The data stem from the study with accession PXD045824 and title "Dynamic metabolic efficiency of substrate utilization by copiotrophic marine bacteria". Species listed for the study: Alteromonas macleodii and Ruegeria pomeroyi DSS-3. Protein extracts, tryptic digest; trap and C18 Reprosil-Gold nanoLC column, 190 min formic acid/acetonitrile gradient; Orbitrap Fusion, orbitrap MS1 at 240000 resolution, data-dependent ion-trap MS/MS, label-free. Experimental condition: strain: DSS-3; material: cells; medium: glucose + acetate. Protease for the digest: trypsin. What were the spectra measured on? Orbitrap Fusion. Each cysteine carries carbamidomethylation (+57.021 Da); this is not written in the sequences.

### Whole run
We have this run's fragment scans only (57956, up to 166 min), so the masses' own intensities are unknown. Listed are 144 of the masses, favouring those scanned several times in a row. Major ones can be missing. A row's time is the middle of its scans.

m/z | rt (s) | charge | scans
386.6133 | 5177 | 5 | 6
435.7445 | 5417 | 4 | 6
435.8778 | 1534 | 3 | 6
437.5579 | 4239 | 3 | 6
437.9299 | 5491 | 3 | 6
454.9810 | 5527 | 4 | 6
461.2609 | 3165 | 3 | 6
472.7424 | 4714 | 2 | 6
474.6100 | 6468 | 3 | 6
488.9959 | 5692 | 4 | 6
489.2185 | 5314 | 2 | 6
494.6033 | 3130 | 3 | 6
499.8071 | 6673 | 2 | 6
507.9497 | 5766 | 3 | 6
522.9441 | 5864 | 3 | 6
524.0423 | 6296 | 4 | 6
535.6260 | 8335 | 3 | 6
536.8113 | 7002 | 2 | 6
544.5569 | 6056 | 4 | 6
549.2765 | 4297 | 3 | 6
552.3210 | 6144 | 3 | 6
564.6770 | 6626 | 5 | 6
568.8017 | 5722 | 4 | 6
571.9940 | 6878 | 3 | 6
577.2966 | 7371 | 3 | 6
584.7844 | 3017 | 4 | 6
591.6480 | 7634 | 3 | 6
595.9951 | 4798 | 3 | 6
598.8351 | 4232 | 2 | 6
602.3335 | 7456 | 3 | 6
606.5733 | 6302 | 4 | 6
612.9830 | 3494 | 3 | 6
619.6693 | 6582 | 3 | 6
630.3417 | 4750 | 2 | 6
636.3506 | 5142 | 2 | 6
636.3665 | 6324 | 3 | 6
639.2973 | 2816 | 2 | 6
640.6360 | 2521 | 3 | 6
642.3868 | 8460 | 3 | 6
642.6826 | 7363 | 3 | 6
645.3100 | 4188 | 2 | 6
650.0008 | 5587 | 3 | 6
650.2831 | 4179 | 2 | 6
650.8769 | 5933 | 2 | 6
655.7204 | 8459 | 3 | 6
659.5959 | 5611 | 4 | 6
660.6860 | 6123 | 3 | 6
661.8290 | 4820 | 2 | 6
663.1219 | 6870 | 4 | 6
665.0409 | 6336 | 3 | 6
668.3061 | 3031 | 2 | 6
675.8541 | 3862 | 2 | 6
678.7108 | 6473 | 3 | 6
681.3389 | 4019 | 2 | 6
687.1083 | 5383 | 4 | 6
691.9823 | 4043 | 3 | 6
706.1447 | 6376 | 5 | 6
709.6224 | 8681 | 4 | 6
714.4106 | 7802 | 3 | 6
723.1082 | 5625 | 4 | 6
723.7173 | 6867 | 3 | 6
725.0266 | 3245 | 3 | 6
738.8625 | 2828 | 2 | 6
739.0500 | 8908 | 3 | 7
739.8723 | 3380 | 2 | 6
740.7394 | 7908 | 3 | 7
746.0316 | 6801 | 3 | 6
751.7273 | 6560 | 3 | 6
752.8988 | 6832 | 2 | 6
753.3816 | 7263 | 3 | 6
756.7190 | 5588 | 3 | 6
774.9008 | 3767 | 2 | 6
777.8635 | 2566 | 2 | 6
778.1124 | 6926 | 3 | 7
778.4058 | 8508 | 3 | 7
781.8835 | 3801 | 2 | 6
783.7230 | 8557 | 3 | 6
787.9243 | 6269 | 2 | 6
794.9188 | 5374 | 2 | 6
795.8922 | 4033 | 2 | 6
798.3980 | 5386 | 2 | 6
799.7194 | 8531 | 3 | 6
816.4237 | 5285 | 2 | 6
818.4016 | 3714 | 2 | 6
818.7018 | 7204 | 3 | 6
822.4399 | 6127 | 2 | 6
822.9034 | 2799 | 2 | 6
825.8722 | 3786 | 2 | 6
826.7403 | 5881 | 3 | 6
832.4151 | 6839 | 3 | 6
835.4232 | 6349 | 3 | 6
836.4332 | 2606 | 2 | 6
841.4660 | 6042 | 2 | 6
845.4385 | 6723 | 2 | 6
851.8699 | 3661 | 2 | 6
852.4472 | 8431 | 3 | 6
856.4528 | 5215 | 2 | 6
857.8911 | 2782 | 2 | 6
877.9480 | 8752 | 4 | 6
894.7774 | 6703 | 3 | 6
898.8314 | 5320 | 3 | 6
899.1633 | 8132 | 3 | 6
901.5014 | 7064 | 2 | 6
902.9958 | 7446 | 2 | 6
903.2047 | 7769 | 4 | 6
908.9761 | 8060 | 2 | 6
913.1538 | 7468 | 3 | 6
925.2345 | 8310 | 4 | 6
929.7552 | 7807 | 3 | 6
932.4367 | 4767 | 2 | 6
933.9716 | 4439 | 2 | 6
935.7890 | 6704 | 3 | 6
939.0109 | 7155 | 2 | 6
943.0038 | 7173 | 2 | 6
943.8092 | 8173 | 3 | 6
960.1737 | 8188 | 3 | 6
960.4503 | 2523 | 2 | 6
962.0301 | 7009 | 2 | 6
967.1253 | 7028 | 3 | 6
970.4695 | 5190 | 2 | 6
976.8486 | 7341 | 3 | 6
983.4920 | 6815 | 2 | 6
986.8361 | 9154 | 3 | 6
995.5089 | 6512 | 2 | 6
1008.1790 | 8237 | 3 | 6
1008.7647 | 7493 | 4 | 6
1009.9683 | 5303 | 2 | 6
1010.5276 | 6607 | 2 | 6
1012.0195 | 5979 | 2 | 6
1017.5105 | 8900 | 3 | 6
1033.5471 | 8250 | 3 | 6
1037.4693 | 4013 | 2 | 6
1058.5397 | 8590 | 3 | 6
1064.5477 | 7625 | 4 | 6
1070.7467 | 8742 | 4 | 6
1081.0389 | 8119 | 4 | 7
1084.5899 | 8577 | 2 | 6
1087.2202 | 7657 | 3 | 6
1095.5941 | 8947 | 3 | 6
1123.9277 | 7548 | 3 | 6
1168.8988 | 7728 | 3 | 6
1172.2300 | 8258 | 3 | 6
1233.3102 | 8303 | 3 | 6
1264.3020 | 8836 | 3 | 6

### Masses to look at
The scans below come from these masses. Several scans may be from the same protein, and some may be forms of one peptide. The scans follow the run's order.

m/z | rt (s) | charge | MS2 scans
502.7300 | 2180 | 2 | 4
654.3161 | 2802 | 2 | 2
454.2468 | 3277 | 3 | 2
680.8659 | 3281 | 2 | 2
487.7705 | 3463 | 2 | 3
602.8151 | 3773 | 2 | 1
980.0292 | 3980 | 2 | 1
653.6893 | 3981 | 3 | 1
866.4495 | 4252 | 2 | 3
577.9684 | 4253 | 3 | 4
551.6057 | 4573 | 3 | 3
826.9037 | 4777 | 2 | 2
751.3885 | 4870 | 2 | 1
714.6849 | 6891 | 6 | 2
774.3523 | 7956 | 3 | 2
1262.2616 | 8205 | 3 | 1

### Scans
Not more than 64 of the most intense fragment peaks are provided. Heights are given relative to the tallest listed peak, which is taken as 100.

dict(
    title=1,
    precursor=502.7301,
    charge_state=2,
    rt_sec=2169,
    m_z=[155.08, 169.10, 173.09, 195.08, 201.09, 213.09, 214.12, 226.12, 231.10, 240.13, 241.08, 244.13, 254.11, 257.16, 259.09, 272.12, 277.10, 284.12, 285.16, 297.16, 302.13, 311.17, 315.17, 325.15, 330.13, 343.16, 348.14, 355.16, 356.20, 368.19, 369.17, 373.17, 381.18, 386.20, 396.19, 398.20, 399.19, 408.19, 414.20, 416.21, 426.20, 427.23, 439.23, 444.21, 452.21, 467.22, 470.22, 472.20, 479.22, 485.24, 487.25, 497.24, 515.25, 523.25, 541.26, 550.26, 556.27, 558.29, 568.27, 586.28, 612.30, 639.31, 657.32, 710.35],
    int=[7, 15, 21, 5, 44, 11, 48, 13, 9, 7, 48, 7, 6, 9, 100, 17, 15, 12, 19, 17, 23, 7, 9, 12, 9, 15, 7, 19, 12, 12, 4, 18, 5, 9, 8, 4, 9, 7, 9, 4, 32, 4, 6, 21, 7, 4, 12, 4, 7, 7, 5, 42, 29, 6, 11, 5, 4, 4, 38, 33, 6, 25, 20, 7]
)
Potential peptides:
  AAAATEAAAEE (prob. 0.99)
Fragment ions: 155.08 [AT-H2O internal]; 173.09 [AT internal]; 201.09 [EA internal]; 213.09 [TE-H2O internal]; 214.12 [b3]; 226.12 [AAT-H2O internal]; 231.10 [TE internal]; 244.13 [AAT internal]; 254.11 [EAA-H2O internal]; 257.16 [a4]; 259.09 [y2-H2O]; 272.12 [EAA internal]; 277.10 [y2]; 284.12 [ATE-H2O internal]; 285.16 [b4]; 302.13 [ATE internal]; 315.17 [AAAT internal]; 330.13 [y3-H2O]; 343.16 [EAAA internal]; 348.14 [y3]; 368.19 [b5-H2O]; 373.17 [AATE internal]; 386.20 [b5]; 472.20 [y5-H2O]; 487.25 [a6]; 497.24 [b6-H2O]; 515.25 [b6]; 558.29 [a7]; 568.27 [b7-H2O]; 586.28 [b7]; 639.31 [b8-H2O]; 657.32 [b8]; 710.35 [b9-H2O]

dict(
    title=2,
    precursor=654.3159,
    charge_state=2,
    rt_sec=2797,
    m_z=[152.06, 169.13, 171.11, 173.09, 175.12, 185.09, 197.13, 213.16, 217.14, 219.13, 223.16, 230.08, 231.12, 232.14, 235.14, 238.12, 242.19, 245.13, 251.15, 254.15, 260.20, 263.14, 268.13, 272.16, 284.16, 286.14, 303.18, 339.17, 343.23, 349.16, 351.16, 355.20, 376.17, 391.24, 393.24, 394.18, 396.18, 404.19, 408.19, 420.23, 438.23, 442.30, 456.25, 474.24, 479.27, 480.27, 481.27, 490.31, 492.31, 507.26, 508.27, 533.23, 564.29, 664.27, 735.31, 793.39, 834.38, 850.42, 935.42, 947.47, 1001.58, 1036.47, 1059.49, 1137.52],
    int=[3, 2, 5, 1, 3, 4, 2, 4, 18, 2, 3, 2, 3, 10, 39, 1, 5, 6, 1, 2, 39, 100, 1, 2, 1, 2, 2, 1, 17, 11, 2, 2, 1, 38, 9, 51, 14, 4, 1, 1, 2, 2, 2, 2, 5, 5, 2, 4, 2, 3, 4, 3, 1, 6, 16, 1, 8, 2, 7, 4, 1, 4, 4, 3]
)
Potential peptides:
  VATTTVAMEGDGR (prob. 0.99)
Fragment ions: 171.11 [b2]; 175.12 [y1]; 232.14 [y2]; 254.15 [b3-H2O]; 272.16 [b3]; 355.20 [b4-H2O]; 404.19 [y4]; 456.25 [b5-H2O]; 533.23 [y5]; 664.27 [y6]; 735.31 [y7]; 834.38 [y8]; 935.42 [y9]; 1036.47 [y10]; 1137.52 [y11]

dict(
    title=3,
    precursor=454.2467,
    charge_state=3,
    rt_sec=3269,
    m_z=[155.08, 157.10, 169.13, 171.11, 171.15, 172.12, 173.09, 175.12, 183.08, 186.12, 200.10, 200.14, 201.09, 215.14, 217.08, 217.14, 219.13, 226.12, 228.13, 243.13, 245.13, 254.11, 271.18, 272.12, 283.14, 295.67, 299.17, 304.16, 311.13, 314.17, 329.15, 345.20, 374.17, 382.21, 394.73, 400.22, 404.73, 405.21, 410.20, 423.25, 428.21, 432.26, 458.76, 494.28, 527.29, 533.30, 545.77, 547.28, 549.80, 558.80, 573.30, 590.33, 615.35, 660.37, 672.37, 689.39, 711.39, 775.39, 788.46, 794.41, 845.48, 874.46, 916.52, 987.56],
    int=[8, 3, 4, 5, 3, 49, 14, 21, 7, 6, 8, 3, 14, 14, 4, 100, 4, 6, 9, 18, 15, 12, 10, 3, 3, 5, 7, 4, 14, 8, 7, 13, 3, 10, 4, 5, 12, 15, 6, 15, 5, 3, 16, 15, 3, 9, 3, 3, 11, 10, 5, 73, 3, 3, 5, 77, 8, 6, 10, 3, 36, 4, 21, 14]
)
Potential peptides:
  MLEAAGVVGKTER (prob. 0.99)
Fragment ions: 157.10 [GV internal]; 173.09 [EA-CO internal]; 175.12 [y1]; 183.08 [EA-H2O internal]; 186.12 [GK internal]; 200.10 [AAG internal]; 201.09 [EA internal]; 215.14 [LE-CO internal]; 217.14 [a2]; 228.13 [AGV internal]; 243.13 [LE internal]; 245.13 [b2]; 254.11 [EAA-H2O internal]; 272.12 [EAA internal]; 295.67 [y5^2]; 299.17 [AAGV internal]; 304.16 [y2]; 314.17 [LEA internal]; 329.15 [EAAG internal]; 345.20 [y6^2]; 374.17 [b3]; 394.73 [y7^2]; 405.21 [y3]; 423.25 [y8^2]; 458.76 [y9^2]; 494.28 [y10^2]; 533.30 [y4]; 549.80 [y11-H2O^2]; 558.80 [y11^2]; 573.30 [y5-NH3]; 590.33 [y5]; 615.35 [y12^2]; 672.37 [y6-NH3]; 689.39 [y6]; 788.46 [y7]; 845.48 [y8]; 916.52 [y9]; 987.56 [y10]

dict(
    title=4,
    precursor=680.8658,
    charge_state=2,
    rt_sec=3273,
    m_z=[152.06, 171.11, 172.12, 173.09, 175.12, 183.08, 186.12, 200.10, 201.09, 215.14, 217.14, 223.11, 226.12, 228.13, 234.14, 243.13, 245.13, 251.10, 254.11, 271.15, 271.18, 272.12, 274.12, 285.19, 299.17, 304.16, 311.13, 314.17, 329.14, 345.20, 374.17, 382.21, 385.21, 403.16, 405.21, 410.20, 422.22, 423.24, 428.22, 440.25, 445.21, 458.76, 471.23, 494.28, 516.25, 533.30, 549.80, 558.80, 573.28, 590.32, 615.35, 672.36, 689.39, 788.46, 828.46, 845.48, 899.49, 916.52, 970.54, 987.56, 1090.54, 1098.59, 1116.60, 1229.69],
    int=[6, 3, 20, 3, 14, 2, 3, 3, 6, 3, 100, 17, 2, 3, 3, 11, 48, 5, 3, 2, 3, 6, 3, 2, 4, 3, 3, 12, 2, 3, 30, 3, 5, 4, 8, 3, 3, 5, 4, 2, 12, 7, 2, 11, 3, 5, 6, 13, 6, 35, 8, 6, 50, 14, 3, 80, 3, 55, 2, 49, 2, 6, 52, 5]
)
Same neutral mass as scan 3, at another charge and at about the same time. The peaks in common include scan 3's y8, y8^2, y9, y9^2, y10, y10^2, y11^2 and y12^2.
Potential peptides:
  MLEAAGVVGKTER (prob. 0.99)
Fragment ions: 173.09 [EA-CO internal]; 175.12 [y1]; 183.08 [EA-H2O internal]; 186.12 [GK internal]; 200.10 [AAG internal]; 201.09 [EA internal]; 215.14 [LE-CO internal]; 217.14 [a2]; 228.13 [AGV internal]; 243.13 [LE internal]; 245.13 [b2]; 254.11 [EAA-H2O internal]; 272.12 [EAA internal]; 285.19 [VGK internal]; 299.17 [AAGV internal]; 304.16 [y2]; 314.17 [LEA internal]; 329.14 [EAAG internal]; 345.20 [y6^2]; 374.17 [b3]; 385.21 [LEAA internal]; 405.21 [y3]; 423.24 [y8^2]; 445.21 [b4]; 458.76 [y9^2]; 494.28 [y10^2]; 516.25 [b5]; 533.30 [y4]; 549.80 [y11-H2O^2]; 558.80 [y11^2]; 590.32 [y5]; 615.35 [y12^2]; 672.36 [parent-NH3^2]; 689.39 [y6]; 788.46 [y7]; 828.46 [y8-NH3]; 845.48 [y8]; 899.49 [y9-NH3]; 916.52 [y9]; 970.54 [y10-NH3]; 987.56 [y10]; 1098.59 [y11-H2O]; 1116.60 [y11]; 1229.69 [y12]

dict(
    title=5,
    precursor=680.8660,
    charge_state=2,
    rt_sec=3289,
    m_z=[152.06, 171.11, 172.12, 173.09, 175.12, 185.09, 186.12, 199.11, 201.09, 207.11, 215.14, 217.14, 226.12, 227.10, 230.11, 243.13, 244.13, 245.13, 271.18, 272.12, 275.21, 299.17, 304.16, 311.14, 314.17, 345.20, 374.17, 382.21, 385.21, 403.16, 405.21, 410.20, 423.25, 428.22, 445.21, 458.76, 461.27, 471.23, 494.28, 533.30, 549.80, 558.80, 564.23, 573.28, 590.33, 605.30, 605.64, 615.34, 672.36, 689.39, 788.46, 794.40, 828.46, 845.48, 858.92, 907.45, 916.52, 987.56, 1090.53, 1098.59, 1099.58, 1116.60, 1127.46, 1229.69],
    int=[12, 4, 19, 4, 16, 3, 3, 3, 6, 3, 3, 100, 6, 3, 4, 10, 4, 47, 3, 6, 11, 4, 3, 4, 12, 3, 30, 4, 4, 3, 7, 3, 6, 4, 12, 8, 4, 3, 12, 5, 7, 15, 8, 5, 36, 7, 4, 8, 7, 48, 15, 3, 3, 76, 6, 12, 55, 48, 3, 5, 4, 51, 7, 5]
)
Same precursor as scan 4 and at about the same time. Recurring here: scan 4's y9, y9^2, y10, y10^2, y11, y11^2, y12 and y12^2.
Potential peptides:
  MLEAAGVVGKTER (prob. 0.99)
Fragment ions: 173.09 [EA-CO internal]; 175.12 [y1]; 186.12 [GK internal]; 201.09 [EA internal]; 215.14 [LE-CO internal]; 217.14 [a2]; 243.13 [LE internal]; 245.13 [b2]; 272.12 [EAA internal]; 299.17 [AAGV internal]; 304.16 [y2]; 314.17 [LEA internal]; 345.20 [y6^2]; 374.17 [b3]; 385.21 [LEAA internal]; 405.21 [y3]; 423.25 [y8^2]; 445.21 [b4]; 458.76 [y9^2]; 494.28 [y10^2]; 533.30 [y4]; 549.80 [y11-H2O^2]; 558.80 [y11^2]; 590.33 [y5]; 615.34 [y12^2]; 689.39 [y6]; 788.46 [y7]; 828.46 [y8-NH3]; 845.48 [y8]; 916.52 [y9]; 987.56 [y10]; 1098.59 [y11-H2O]; 1099.58 [y11-NH3]; 1116.60 [y11]; 1229.69 [y12]

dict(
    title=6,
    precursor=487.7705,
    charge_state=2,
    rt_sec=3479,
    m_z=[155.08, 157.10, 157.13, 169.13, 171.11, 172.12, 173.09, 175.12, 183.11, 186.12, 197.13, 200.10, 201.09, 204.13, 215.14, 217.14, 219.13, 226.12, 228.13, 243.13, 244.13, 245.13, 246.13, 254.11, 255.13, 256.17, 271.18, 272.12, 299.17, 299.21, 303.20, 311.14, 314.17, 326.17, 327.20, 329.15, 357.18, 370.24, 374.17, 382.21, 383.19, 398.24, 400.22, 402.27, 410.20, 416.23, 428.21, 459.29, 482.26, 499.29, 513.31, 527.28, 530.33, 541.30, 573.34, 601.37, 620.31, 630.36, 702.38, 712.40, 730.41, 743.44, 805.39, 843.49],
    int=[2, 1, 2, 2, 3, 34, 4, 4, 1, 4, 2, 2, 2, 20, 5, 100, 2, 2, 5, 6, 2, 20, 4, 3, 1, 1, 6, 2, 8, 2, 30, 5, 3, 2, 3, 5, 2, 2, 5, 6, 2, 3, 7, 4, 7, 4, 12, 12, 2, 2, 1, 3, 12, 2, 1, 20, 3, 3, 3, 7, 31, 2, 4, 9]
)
Against scan 4, this peptide measures about 386.19 Da lighter. The peaks in common include scan 4's b2 and b3. Shifted by that mass: that scan's y5 to 204.13 (y2 here), y6 to 303.20 (y3 here), y7 to 402.27 (y4 here), y8 to 459.29 (y5 here), y9 to 530.33 (y6 here).
Potential peptides:
  MLEAAGVVGK (prob. 0.99)
Fragment ions: 157.10 [GV internal]; 173.09 [EA-CO internal]; 186.12 [y2-H2O]; 200.10 [AAG internal]; 201.09 [EA internal]; 204.13 [y2]; 215.14 [LE-CO internal]; 217.14 [a2]; 228.13 [AGV internal]; 243.13 [LE internal]; 245.13 [b2]; 254.11 [EAA-H2O internal]; 256.17 [GVV internal]; 272.12 [EAA internal]; 299.17 [AAGV internal]; 303.20 [y3]; 314.17 [LEA internal]; 327.20 [AGVV internal]; 329.15 [EAAG internal]; 374.17 [b3]; 402.27 [y4]; 459.29 [y5]; 513.31 [y6-NH3]; 530.33 [y6]; 601.37 [y7]; 712.40 [y8-H2O]; 730.41 [y8]; 843.49 [y9]

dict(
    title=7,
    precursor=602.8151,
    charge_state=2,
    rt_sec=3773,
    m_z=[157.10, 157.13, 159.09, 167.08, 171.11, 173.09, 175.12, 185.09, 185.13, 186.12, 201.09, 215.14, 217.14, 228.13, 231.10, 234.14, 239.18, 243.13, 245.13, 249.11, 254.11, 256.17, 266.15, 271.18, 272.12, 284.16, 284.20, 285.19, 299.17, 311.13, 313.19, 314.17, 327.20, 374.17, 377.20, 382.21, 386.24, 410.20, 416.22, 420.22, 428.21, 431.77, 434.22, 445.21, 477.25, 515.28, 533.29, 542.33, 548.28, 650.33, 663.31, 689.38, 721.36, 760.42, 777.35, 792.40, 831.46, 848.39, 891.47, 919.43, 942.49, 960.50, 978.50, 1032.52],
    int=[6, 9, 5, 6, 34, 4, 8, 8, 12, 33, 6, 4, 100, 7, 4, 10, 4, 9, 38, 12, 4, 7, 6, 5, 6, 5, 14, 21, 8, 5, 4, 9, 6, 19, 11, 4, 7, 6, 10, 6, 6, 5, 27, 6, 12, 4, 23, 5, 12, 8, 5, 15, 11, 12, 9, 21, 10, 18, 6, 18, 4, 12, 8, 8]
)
Against scan 4, this peptide measures about 156.10 Da lighter. The peaks in common include that scan's b2, b3 and b4. Moved by the same mass: that scan's y3 to 249.11 (y2 here), y4 to 377.20 (y3 here), y5 to 434.22 (y4 here), y6 to 533.29 (y5 here), y8 to 689.38 (y7 here).
Potential peptides:
  MLEAAGVVGKTE (prob. 0.99)
Fragment ions: 157.10 [GV internal]; 173.09 [EA-CO internal]; 186.12 [GK internal]; 201.09 [EA internal]; 215.14 [LE-CO internal]; 217.14 [a2]; 228.13 [AGV internal]; 231.10 [y2-H2O]; 243.13 [LE internal]; 245.13 [b2]; 249.11 [y2]; 254.11 [EAA-H2O internal]; 256.17 [GVV internal]; 272.12 [EAA internal]; 285.19 [VGK internal]; 299.17 [AAGV internal]; 313.19 [GVVG internal]; 314.17 [LEA internal]; 327.20 [AGVV internal]; 374.17 [b3]; 377.20 [y3]; 386.24 [VGKT internal]; 434.22 [y4]; 445.21 [b4]; 515.28 [y5-H2O]; 533.29 [y5]; 689.38 [y7]; 760.42 [y8]; 942.49 [y10-H2O]; 960.50 [y10]

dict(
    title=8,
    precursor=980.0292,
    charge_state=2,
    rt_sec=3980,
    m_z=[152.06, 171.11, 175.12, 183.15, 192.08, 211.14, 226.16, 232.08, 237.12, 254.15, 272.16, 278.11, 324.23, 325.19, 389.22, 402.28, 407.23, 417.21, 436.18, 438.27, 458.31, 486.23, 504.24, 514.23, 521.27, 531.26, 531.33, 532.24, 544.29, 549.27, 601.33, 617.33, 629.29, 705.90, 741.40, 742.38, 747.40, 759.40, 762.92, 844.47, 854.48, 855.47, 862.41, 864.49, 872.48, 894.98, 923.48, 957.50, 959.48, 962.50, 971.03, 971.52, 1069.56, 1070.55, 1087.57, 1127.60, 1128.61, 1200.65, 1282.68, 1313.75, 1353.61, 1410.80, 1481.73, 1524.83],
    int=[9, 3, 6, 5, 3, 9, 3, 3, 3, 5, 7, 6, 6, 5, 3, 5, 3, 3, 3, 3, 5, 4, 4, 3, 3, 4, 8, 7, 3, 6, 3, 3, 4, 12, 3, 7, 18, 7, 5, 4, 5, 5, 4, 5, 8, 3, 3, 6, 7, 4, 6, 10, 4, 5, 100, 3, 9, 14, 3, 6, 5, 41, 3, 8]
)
Potential peptides:
  LGTYNPLLPKDSEERVK (prob. 0.99)
Fragment ions: 171.11 [b2]; 183.15 [PL-CO internal]; 211.14 [PL internal]; 226.16 [PK internal]; 254.15 [b3-H2O]; 272.16 [b3]; 278.11 [YN internal]; 324.23 [PLL internal]; 325.19 [NPL internal]; 402.28 [y3]; 417.21 [b4-H2O]; 436.18 [GTYN internal]; 438.27 [NPLL internal]; 521.27 [a5]; 531.26 [b5-H2O]; 531.33 [y4]; 532.24 [b5-NH3]; 544.29 [y9^2]; 549.27 [b5]; 629.29 [b6-NH3]; 705.90 [y12^2]; 741.40 [b7-H2O]; 742.38 [b7-NH3]; 747.40 [y6]; 759.40 [b7]; 762.92 [y13^2]; 854.48 [b8-H2O]; 855.47 [b8-NH3]; 862.41 [y7]; 872.48 [b8]; 894.98 [y15^2]; 923.48 [y16^2]; 971.03 [parent-H2O^2]; 971.52 [parent-NH3^2]; 1069.56 [y9-H2O]; 1070.55 [y9-NH3]; 1087.57 [y9]; 1200.65 [y10]; 1282.68 [b12-NH3]; 1313.75 [y11]; 1410.80 [y12]; 1524.83 [y13]

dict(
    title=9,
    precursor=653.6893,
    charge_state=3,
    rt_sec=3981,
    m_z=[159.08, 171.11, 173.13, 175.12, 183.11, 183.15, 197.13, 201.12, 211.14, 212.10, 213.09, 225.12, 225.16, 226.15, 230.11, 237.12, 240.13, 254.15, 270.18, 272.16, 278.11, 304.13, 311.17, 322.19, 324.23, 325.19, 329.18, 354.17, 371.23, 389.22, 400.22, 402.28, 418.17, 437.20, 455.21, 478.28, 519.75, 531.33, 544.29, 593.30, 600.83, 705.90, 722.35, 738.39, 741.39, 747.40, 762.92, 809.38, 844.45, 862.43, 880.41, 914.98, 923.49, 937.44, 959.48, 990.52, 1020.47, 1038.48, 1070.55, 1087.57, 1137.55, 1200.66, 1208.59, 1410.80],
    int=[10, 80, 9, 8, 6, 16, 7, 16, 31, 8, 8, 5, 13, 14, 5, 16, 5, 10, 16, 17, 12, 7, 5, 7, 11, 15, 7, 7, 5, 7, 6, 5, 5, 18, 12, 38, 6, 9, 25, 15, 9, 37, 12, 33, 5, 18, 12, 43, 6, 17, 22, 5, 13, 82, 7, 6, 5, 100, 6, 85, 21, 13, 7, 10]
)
Same neutral mass as scan 8, at another charge and at about the same time. The peaks in common include that scan's y7, y9, y9^2, y10, y12, y12^2, y13^2 and y16^2.
Potential peptides:
  LGTYNPLLPKDSEERVK (prob. 0.99)
Fragment ions: 171.11 [b2]; 254.15 [b3-H2O]; 272.16 [b3]; 324.23 [PLL internal]; 325.19 [NPL internal]; 402.28 [y3]; 531.33 [y4]; 544.29 [y9^2]; 600.83 [y10^2]; 705.90 [y12^2]; 741.39 [b7-H2O]; 747.40 [y6]; 762.92 [y13^2]; 844.45 [y14^2]; 862.43 [y7]; 914.98 [y16-NH3^2]; 923.49 [y16^2]; 990.52 [y8]; 1070.55 [y9-NH3]; 1087.57 [y9]; 1200.66 [y10]; 1410.80 [y12]
Likely co-fragmented peptide: VAVTGASEDGVFR (2+), giving 175.12 [y1]; 270.18 [b3]; 322.19 [y2]; 371.23 [b4]; 478.28 [y4]; 593.30 [y5]; 722.35 [y6]; 809.38 [y7]; 880.41 [y8]; 937.44 [y9]; 1038.48 [y10]; 1137.55 [y11]; 1208.59 [y12]

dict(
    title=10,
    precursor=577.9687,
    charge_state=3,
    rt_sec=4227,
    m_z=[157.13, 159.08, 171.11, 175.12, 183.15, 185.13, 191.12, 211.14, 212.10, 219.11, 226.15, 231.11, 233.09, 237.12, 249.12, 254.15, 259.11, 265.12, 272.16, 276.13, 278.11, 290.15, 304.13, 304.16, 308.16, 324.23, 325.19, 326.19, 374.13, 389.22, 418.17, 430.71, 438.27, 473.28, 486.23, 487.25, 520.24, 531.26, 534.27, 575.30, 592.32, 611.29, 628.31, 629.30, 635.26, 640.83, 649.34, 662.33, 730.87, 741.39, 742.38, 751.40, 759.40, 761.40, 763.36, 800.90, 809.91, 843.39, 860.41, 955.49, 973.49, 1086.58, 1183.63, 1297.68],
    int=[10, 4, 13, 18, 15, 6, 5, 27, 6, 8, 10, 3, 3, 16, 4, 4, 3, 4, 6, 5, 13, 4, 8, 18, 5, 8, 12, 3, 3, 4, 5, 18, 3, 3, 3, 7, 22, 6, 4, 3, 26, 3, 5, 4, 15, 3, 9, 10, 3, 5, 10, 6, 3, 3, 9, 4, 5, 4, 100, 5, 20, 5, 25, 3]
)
Relative to scan 8, the neutral mass is about 227.16 Da lighter. Recurring here: that scan's b2, b3 and b7. Shifted by that mass: scan 8's y3 to 175.12 (y1 here), y4 to 304.16 (y2 here), y6 to 520.24 (y4 here), y7 to 635.26 (y5 here), y9 to 860.41 (y7 here).
Potential peptides:
  LGTYNPLLPKDSEER (prob. 0.99)
Fragment ions: 159.08 [GT internal]; 171.11 [b2]; 175.12 [y1]; 183.15 [PL-CO internal]; 211.14 [PL internal]; 212.10 [NP internal]; 226.15 [PK internal]; 237.12 [TY-CO internal]; 254.15 [b3-H2O]; 265.12 [TY internal]; 272.16 [b3]; 278.11 [YN internal]; 304.16 [y2]; 324.23 [PLL internal]; 325.19 [NPL internal]; 430.71 [y7^2]; 438.27 [NPLL internal]; 487.25 [y8^2]; 520.24 [y4]; 531.26 [b5-H2O]; 592.32 [y10^2]; 628.31 [b6-H2O]; 635.26 [y5]; 640.83 [y11-NH3^2]; 649.34 [y11^2]; 730.87 [y12^2]; 741.39 [b7-H2O]; 759.40 [b7]; 763.36 [y6]; 800.90 [y14-H2O^2]; 809.91 [y14^2]; 843.39 [y7-NH3]; 860.41 [y7]; 973.49 [y8]; 1086.58 [y9]; 1183.63 [y10]; 1297.68 [y11]

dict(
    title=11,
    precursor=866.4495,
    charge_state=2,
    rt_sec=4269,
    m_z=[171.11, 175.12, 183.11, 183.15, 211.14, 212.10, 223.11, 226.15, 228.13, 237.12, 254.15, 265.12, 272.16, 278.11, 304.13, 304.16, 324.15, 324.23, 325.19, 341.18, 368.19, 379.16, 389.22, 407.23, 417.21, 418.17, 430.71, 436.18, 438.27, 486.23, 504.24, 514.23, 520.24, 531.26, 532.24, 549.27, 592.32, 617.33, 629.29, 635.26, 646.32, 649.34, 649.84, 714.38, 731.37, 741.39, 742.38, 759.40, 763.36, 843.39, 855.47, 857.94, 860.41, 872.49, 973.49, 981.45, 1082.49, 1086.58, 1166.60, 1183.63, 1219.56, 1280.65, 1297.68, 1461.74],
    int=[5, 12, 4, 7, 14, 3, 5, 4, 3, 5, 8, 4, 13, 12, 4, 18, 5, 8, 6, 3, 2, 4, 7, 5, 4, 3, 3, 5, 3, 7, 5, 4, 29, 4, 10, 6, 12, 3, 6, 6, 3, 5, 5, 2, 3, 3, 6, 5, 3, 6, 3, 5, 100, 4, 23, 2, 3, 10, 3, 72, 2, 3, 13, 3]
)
The same neutral mass as scan 10, in a different charge state. Shared peaks include that scan's y7, y7^2, y8, y9, y10, y10^2, y11 and y11^2.
Potential peptides:
  LGTYNPLLPKDSEER (prob. 0.99)
Fragment ions: 171.11 [b2]; 175.12 [y1]; 183.15 [PL-CO internal]; 211.14 [PL internal]; 212.10 [NP internal]; 226.15 [PK internal]; 237.12 [TY-CO internal]; 254.15 [b3-H2O]; 265.12 [TY internal]; 272.16 [b3]; 278.11 [YN internal]; 304.16 [y2]; 324.23 [PLL internal]; 325.19 [NPL internal]; 341.18 [PKD internal]; 379.16 [TYN internal]; 417.21 [b4-H2O]; 430.71 [y7^2]; 436.18 [GTYN internal]; 438.27 [NPLL internal]; 520.24 [y4]; 531.26 [b5-H2O]; 532.24 [b5-NH3]; 549.27 [b5]; 592.32 [y10^2]; 629.29 [b6-NH3]; 635.26 [y5]; 646.32 [b6]; 649.34 [y11^2]; 649.84 [y11^2 iso1]; 741.39 [b7-H2O]; 742.38 [b7-NH3]; 759.40 [b7]; 763.36 [y6]; 843.39 [y7-NH3]; 855.47 [b8-NH3]; 857.94 [parent-NH3^2]; 860.41 [y7]; 872.49 [b8]; 973.49 [y8]; 1086.58 [y9]; 1166.60 [y10-NH3]; 1183.63 [y10]; 1280.65 [y11-NH3]; 1297.68 [y11]

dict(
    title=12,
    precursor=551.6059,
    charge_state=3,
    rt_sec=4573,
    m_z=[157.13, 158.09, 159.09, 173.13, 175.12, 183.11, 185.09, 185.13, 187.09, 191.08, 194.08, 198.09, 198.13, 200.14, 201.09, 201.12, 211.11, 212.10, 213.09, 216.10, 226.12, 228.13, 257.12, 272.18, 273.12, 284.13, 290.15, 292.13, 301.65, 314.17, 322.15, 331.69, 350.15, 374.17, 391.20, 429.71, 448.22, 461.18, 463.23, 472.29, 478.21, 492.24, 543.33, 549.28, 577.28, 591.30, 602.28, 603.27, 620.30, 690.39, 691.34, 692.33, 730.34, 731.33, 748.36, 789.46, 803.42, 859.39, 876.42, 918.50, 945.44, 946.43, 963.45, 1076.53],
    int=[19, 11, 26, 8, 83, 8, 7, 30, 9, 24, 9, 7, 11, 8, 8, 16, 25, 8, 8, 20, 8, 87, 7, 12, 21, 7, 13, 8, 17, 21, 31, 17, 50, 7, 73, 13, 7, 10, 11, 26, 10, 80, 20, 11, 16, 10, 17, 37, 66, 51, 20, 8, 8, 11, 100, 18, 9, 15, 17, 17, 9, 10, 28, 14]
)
Potential peptides:
  VQYWLSQGAQTTDR (prob. 0.99)
Fragment ions: 158.09 [y1-NH3]; 159.09 [imm W]; 173.13 [LS-CO internal]; 175.12 [y1]; 183.11 [LS-H2O internal]; 198.09 [SQ-H2O internal]; 200.14 [a2]; 201.12 [LS internal]; 211.11 [b2-NH3]; 216.10 [SQ internal]; 228.13 [b2]; 257.12 [QGA internal]; 273.12 [y2-NH3]; 290.15 [y2]; 292.13 [QY internal]; 301.65 [y5-H2O^2]; 322.15 [YW-CO internal]; 350.15 [YW internal]; 374.17 [b3-NH3]; 391.20 [b3]; 429.71 [y8-H2O^2]; 463.23 [YWL internal]; 478.21 [QYW internal]; 492.24 [y4]; 549.28 [a4]; 577.28 [b4]; 602.28 [y5-H2O]; 603.27 [y5-NH3]; 620.30 [y5]; 691.34 [y6]; 731.33 [y7-NH3]; 748.36 [y7]; 859.39 [y8-NH3]; 876.42 [y8]; 945.44 [b8-NH3]; 963.45 [y9]; 1076.53 [y10]

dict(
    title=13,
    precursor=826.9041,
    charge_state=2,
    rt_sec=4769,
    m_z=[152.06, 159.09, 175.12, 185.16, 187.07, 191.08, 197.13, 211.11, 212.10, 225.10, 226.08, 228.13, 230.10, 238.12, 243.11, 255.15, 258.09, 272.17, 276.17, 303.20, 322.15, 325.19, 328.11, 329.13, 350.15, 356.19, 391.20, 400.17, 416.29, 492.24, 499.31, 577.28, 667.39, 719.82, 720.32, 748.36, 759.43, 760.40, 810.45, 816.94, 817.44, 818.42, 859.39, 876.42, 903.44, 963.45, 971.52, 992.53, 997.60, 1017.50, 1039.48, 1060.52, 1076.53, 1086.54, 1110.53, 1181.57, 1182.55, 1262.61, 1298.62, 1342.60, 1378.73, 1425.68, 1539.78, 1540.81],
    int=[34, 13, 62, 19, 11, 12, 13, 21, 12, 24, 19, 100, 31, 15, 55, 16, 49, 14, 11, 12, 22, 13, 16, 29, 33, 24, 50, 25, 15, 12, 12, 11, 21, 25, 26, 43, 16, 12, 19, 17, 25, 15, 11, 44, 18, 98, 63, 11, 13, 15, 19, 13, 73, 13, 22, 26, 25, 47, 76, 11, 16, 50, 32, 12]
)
The same neutral mass as scan 12, in a different charge state, but 3 min later. Recurring here: scan 12's b3, b4, y1, y4, y7, y8, y9 and y10.
Potential peptides:
  VQYWLSQGAQTTDR (prob. 0.99)
Fragment ions: 159.09 [imm W]; 175.12 [y1]; 211.11 [b2-NH3]; 228.13 [b2]; 391.20 [b3]; 492.24 [y4]; 577.28 [b4]; 748.36 [y7]; 859.39 [y8-NH3]; 876.42 [y8]; 963.45 [y9]; 1076.53 [y10]; 1262.61 [b11]; 1425.68 [y12]

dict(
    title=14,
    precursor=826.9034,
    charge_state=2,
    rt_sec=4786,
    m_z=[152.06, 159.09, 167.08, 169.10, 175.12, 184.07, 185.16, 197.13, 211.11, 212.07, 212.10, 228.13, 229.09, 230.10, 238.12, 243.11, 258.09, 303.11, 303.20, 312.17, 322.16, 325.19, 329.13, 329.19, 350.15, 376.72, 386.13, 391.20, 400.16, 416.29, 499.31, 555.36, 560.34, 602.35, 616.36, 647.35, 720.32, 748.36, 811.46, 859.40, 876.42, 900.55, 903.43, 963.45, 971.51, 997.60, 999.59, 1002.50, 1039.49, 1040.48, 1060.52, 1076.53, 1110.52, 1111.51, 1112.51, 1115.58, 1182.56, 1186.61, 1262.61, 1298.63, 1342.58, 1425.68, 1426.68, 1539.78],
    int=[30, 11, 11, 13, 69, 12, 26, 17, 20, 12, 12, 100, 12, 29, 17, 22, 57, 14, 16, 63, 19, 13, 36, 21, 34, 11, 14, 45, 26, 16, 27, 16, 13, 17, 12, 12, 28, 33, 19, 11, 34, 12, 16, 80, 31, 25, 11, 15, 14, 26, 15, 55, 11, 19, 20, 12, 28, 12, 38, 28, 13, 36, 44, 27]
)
Same precursor as scan 13 and at about the same time. Shared peaks include that scan's b3, b11, y1, y7, y8, y9, y10 and y12.
Potential peptides:
  VQYWLSQGAQTTDR (prob. 0.99)
Fragment ions: 159.09 [imm W]; 175.12 [y1]; 211.11 [b2-NH3]; 228.13 [b2]; 391.20 [b3]; 748.36 [y7]; 876.42 [y8]; 963.45 [y9]; 1076.53 [y10]; 1262.61 [b11]; 1425.68 [y12]; 1426.68 [y12 iso1]

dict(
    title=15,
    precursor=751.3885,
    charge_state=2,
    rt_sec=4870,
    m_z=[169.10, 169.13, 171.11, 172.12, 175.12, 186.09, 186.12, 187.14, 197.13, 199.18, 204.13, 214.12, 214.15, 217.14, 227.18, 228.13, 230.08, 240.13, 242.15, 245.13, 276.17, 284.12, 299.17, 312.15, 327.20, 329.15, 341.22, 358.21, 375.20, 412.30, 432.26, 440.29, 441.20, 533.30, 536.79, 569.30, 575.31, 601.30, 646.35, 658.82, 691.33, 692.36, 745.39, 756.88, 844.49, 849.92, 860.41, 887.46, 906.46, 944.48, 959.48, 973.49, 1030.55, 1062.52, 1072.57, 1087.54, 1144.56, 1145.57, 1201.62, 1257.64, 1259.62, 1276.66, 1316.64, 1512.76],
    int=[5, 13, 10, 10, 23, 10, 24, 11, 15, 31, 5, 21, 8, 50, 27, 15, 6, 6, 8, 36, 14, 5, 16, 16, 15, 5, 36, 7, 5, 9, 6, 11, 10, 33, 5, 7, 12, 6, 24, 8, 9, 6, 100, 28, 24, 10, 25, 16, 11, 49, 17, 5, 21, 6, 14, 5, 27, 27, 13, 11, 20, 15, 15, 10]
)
Potential peptides:
  MLLGQVDPDTGTVR (prob. 0.99)
Fragment ions: 175.12 [y1]; 217.14 [a2]; 245.13 [b2]; 299.17 [LGQ internal]; 312.15 [VDP internal]; 358.21 [b3]; 432.26 [y4]; 533.30 [y5]; 745.39 [y7]; 860.41 [y8]; 959.48 [y9]; 1087.54 [y10]; 1144.56 [y11]; 1145.57 [y11 iso1]; 1257.64 [y12]
Likely co-fragmented peptide: ILNVIGEPVDEKGPVNATETR (3+), giving 227.18 [b2]; 276.17 [y2]; 341.22 [b3]; 440.29 [b4]; 691.33 [y6]; 887.46 [y8]; 944.48 [y9]; 1072.57 [y10]; 1201.62 [y11]; 1316.64 [y12]; 1512.76 [y14]

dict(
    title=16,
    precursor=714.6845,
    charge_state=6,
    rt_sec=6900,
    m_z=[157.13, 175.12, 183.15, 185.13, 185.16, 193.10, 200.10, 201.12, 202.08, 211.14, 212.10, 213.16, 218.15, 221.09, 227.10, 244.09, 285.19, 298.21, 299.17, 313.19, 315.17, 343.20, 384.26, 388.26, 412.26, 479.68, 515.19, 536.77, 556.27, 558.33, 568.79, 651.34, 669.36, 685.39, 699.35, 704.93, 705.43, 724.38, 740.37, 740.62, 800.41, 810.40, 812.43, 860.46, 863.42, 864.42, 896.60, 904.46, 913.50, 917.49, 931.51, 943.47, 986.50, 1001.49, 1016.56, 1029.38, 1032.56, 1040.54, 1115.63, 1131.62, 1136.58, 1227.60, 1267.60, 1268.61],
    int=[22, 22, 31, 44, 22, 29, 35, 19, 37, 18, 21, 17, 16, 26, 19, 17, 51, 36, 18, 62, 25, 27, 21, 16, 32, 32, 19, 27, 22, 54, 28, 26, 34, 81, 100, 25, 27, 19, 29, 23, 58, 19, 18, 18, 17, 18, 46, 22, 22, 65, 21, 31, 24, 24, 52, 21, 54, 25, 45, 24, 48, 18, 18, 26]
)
Potential peptides: unknown

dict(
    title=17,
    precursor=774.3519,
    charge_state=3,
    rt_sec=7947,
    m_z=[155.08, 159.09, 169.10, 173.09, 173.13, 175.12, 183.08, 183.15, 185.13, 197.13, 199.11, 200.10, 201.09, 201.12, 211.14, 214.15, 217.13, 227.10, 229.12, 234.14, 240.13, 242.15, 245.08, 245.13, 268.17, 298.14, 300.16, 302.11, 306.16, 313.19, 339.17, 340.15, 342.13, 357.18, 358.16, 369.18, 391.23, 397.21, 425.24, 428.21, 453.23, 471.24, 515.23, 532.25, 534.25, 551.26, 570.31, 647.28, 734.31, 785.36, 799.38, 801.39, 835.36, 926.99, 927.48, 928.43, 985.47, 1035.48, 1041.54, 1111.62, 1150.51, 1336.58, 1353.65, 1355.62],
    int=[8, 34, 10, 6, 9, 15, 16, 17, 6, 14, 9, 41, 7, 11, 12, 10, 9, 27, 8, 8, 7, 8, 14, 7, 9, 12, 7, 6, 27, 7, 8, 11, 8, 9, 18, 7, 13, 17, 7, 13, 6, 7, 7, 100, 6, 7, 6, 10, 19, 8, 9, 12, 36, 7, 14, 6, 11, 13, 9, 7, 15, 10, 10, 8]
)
Potential peptides:
  AQLDPEMSLWDSLTSDPEMR (prob. 0.99)
Fragment ions: 159.09 [imm W]; 173.13 [SL-CO internal]; 175.12 [y1]; 183.08 [b2-NH3]; 199.11 [PE-CO internal]; 200.10 [b2]; 201.12 [SL internal]; 214.15 [QL-CO internal]; 227.10 [PE internal]; 229.12 [LD internal]; 242.15 [QL internal]; 302.11 [WD internal]; 306.16 [y2]; 313.19 [b3]; 342.13 [DPE internal]; 357.18 [QLD internal]; 428.21 [b4]; 532.25 [y4]; 647.28 [y5]; 734.31 [y6]; 785.36 [b7]; 835.36 [y7]; 985.47 [b9]; 1035.48 [y9]; 1150.51 [y10]; 1336.58 [y11]

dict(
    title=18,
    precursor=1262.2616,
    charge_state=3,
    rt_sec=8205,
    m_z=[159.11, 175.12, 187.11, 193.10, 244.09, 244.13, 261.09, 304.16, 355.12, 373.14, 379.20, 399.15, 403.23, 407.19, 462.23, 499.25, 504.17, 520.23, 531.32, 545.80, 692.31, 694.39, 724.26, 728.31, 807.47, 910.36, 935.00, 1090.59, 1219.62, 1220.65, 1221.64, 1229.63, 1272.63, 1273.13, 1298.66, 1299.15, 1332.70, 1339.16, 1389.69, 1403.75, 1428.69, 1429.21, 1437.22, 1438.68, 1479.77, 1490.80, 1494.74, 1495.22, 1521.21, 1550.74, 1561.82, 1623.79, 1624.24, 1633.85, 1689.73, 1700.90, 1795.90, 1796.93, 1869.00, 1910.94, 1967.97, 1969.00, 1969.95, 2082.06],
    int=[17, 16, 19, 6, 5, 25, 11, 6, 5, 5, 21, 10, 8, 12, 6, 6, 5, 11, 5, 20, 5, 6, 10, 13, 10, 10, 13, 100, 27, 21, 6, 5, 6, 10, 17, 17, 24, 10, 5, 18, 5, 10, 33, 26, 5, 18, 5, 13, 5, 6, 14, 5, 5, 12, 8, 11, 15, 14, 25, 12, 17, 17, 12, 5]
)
Potential peptides:
  SVGYMEQDPTMSGFATLGDYAASALEPGELYKVER as its M+2 isotope (prob. 0.99)
Fragment ions: 159.11 [a2]; 175.12 [y1]; 187.11 [b2]; 244.09 [QD internal]; 244.13 [b3]; 261.09 [ME internal]; 304.16 [y2]; 355.12 [EQD-H2O internal]; 373.14 [EQD internal]; 379.20 [a4]; 403.23 [y3]; 407.19 [b4]; 504.17 [MEQD internal]; 520.23 [b5-H2O]; 531.32 [y4]; 545.80 [y9^2]; 694.39 [y5]; 807.47 [y6]; 910.36 [b8]; 1090.59 [y9]; 1219.62 [y10]; 1272.63 [y24^2]; 1273.13 [y24^2 iso1]; 1332.70 [y11]; 1403.75 [y12]; 1428.69 [y27-NH3^2]; 1437.22 [y27^2]; 1490.80 [y13]; 1494.74 [y28^2]; 1561.82 [y14]; 1795.90 [y16]; 1910.94 [y17]; 1967.97 [y18]

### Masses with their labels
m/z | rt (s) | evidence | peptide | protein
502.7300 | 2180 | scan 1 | AAAATEAAAEE | rpsP
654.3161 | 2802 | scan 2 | VATTTVAMEGDGR | ABC transporter, ATP-binding protein (Q5LQK1)
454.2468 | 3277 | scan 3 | MLEAAGVVGKTER | rpsP
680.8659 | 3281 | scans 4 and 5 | MLEAAGVVGKTER | rpsP
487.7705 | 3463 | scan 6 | MLEAAGVVGK | rpsP
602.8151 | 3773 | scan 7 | MLEAAGVVGKTE | rpsP
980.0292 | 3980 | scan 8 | LGTYNPLLPKDSEERVK | rpsP
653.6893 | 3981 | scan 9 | LGTYNPLLPKDSEERVK | rpsP
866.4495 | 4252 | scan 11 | LGTYNPLLPKDSEER | rpsP
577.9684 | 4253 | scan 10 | LGTYNPLLPKDSEER | rpsP
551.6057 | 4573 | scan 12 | VQYWLSQGAQTTDR | rpsP
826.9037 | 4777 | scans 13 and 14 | VQYWLSQGAQTTDR | rpsP
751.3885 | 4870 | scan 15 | MLLGQVDPDTGTVR | ABC transporter, ATP-binding protein (Q5LQK1)
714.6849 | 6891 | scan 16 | no label | -
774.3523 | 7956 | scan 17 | AQLDPEMSLWDSLTSDPEMR | ABC transporter, ATP-binding protein (Q5LQK1)
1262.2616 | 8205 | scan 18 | SVGYMEQDPTMSGFATLGDYAASALEPGELYKVER as its M+2 isotope | ABC transporter, ATP-binding protein (Q5LQK1)

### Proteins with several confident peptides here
- Scans 1, 3, 4, 5, 6, 7, 8, 9, 10, 11, 12, 13 and 14: 7 peptides of Small ribosomal subunit protein bS16 (rpsP, Q5LNF2). These scans cover residues 37-53, 59-72, 76-88 and 111-121 of its 121 residues.
- Scans 2, 15, 17 and 18: 4 peptides of ABC transporter, ATP-binding protein (SPO2488, Q5LQK1). These scans cover residues 70-104, 327-340, 355-374 and 474-486 of its 602 residues.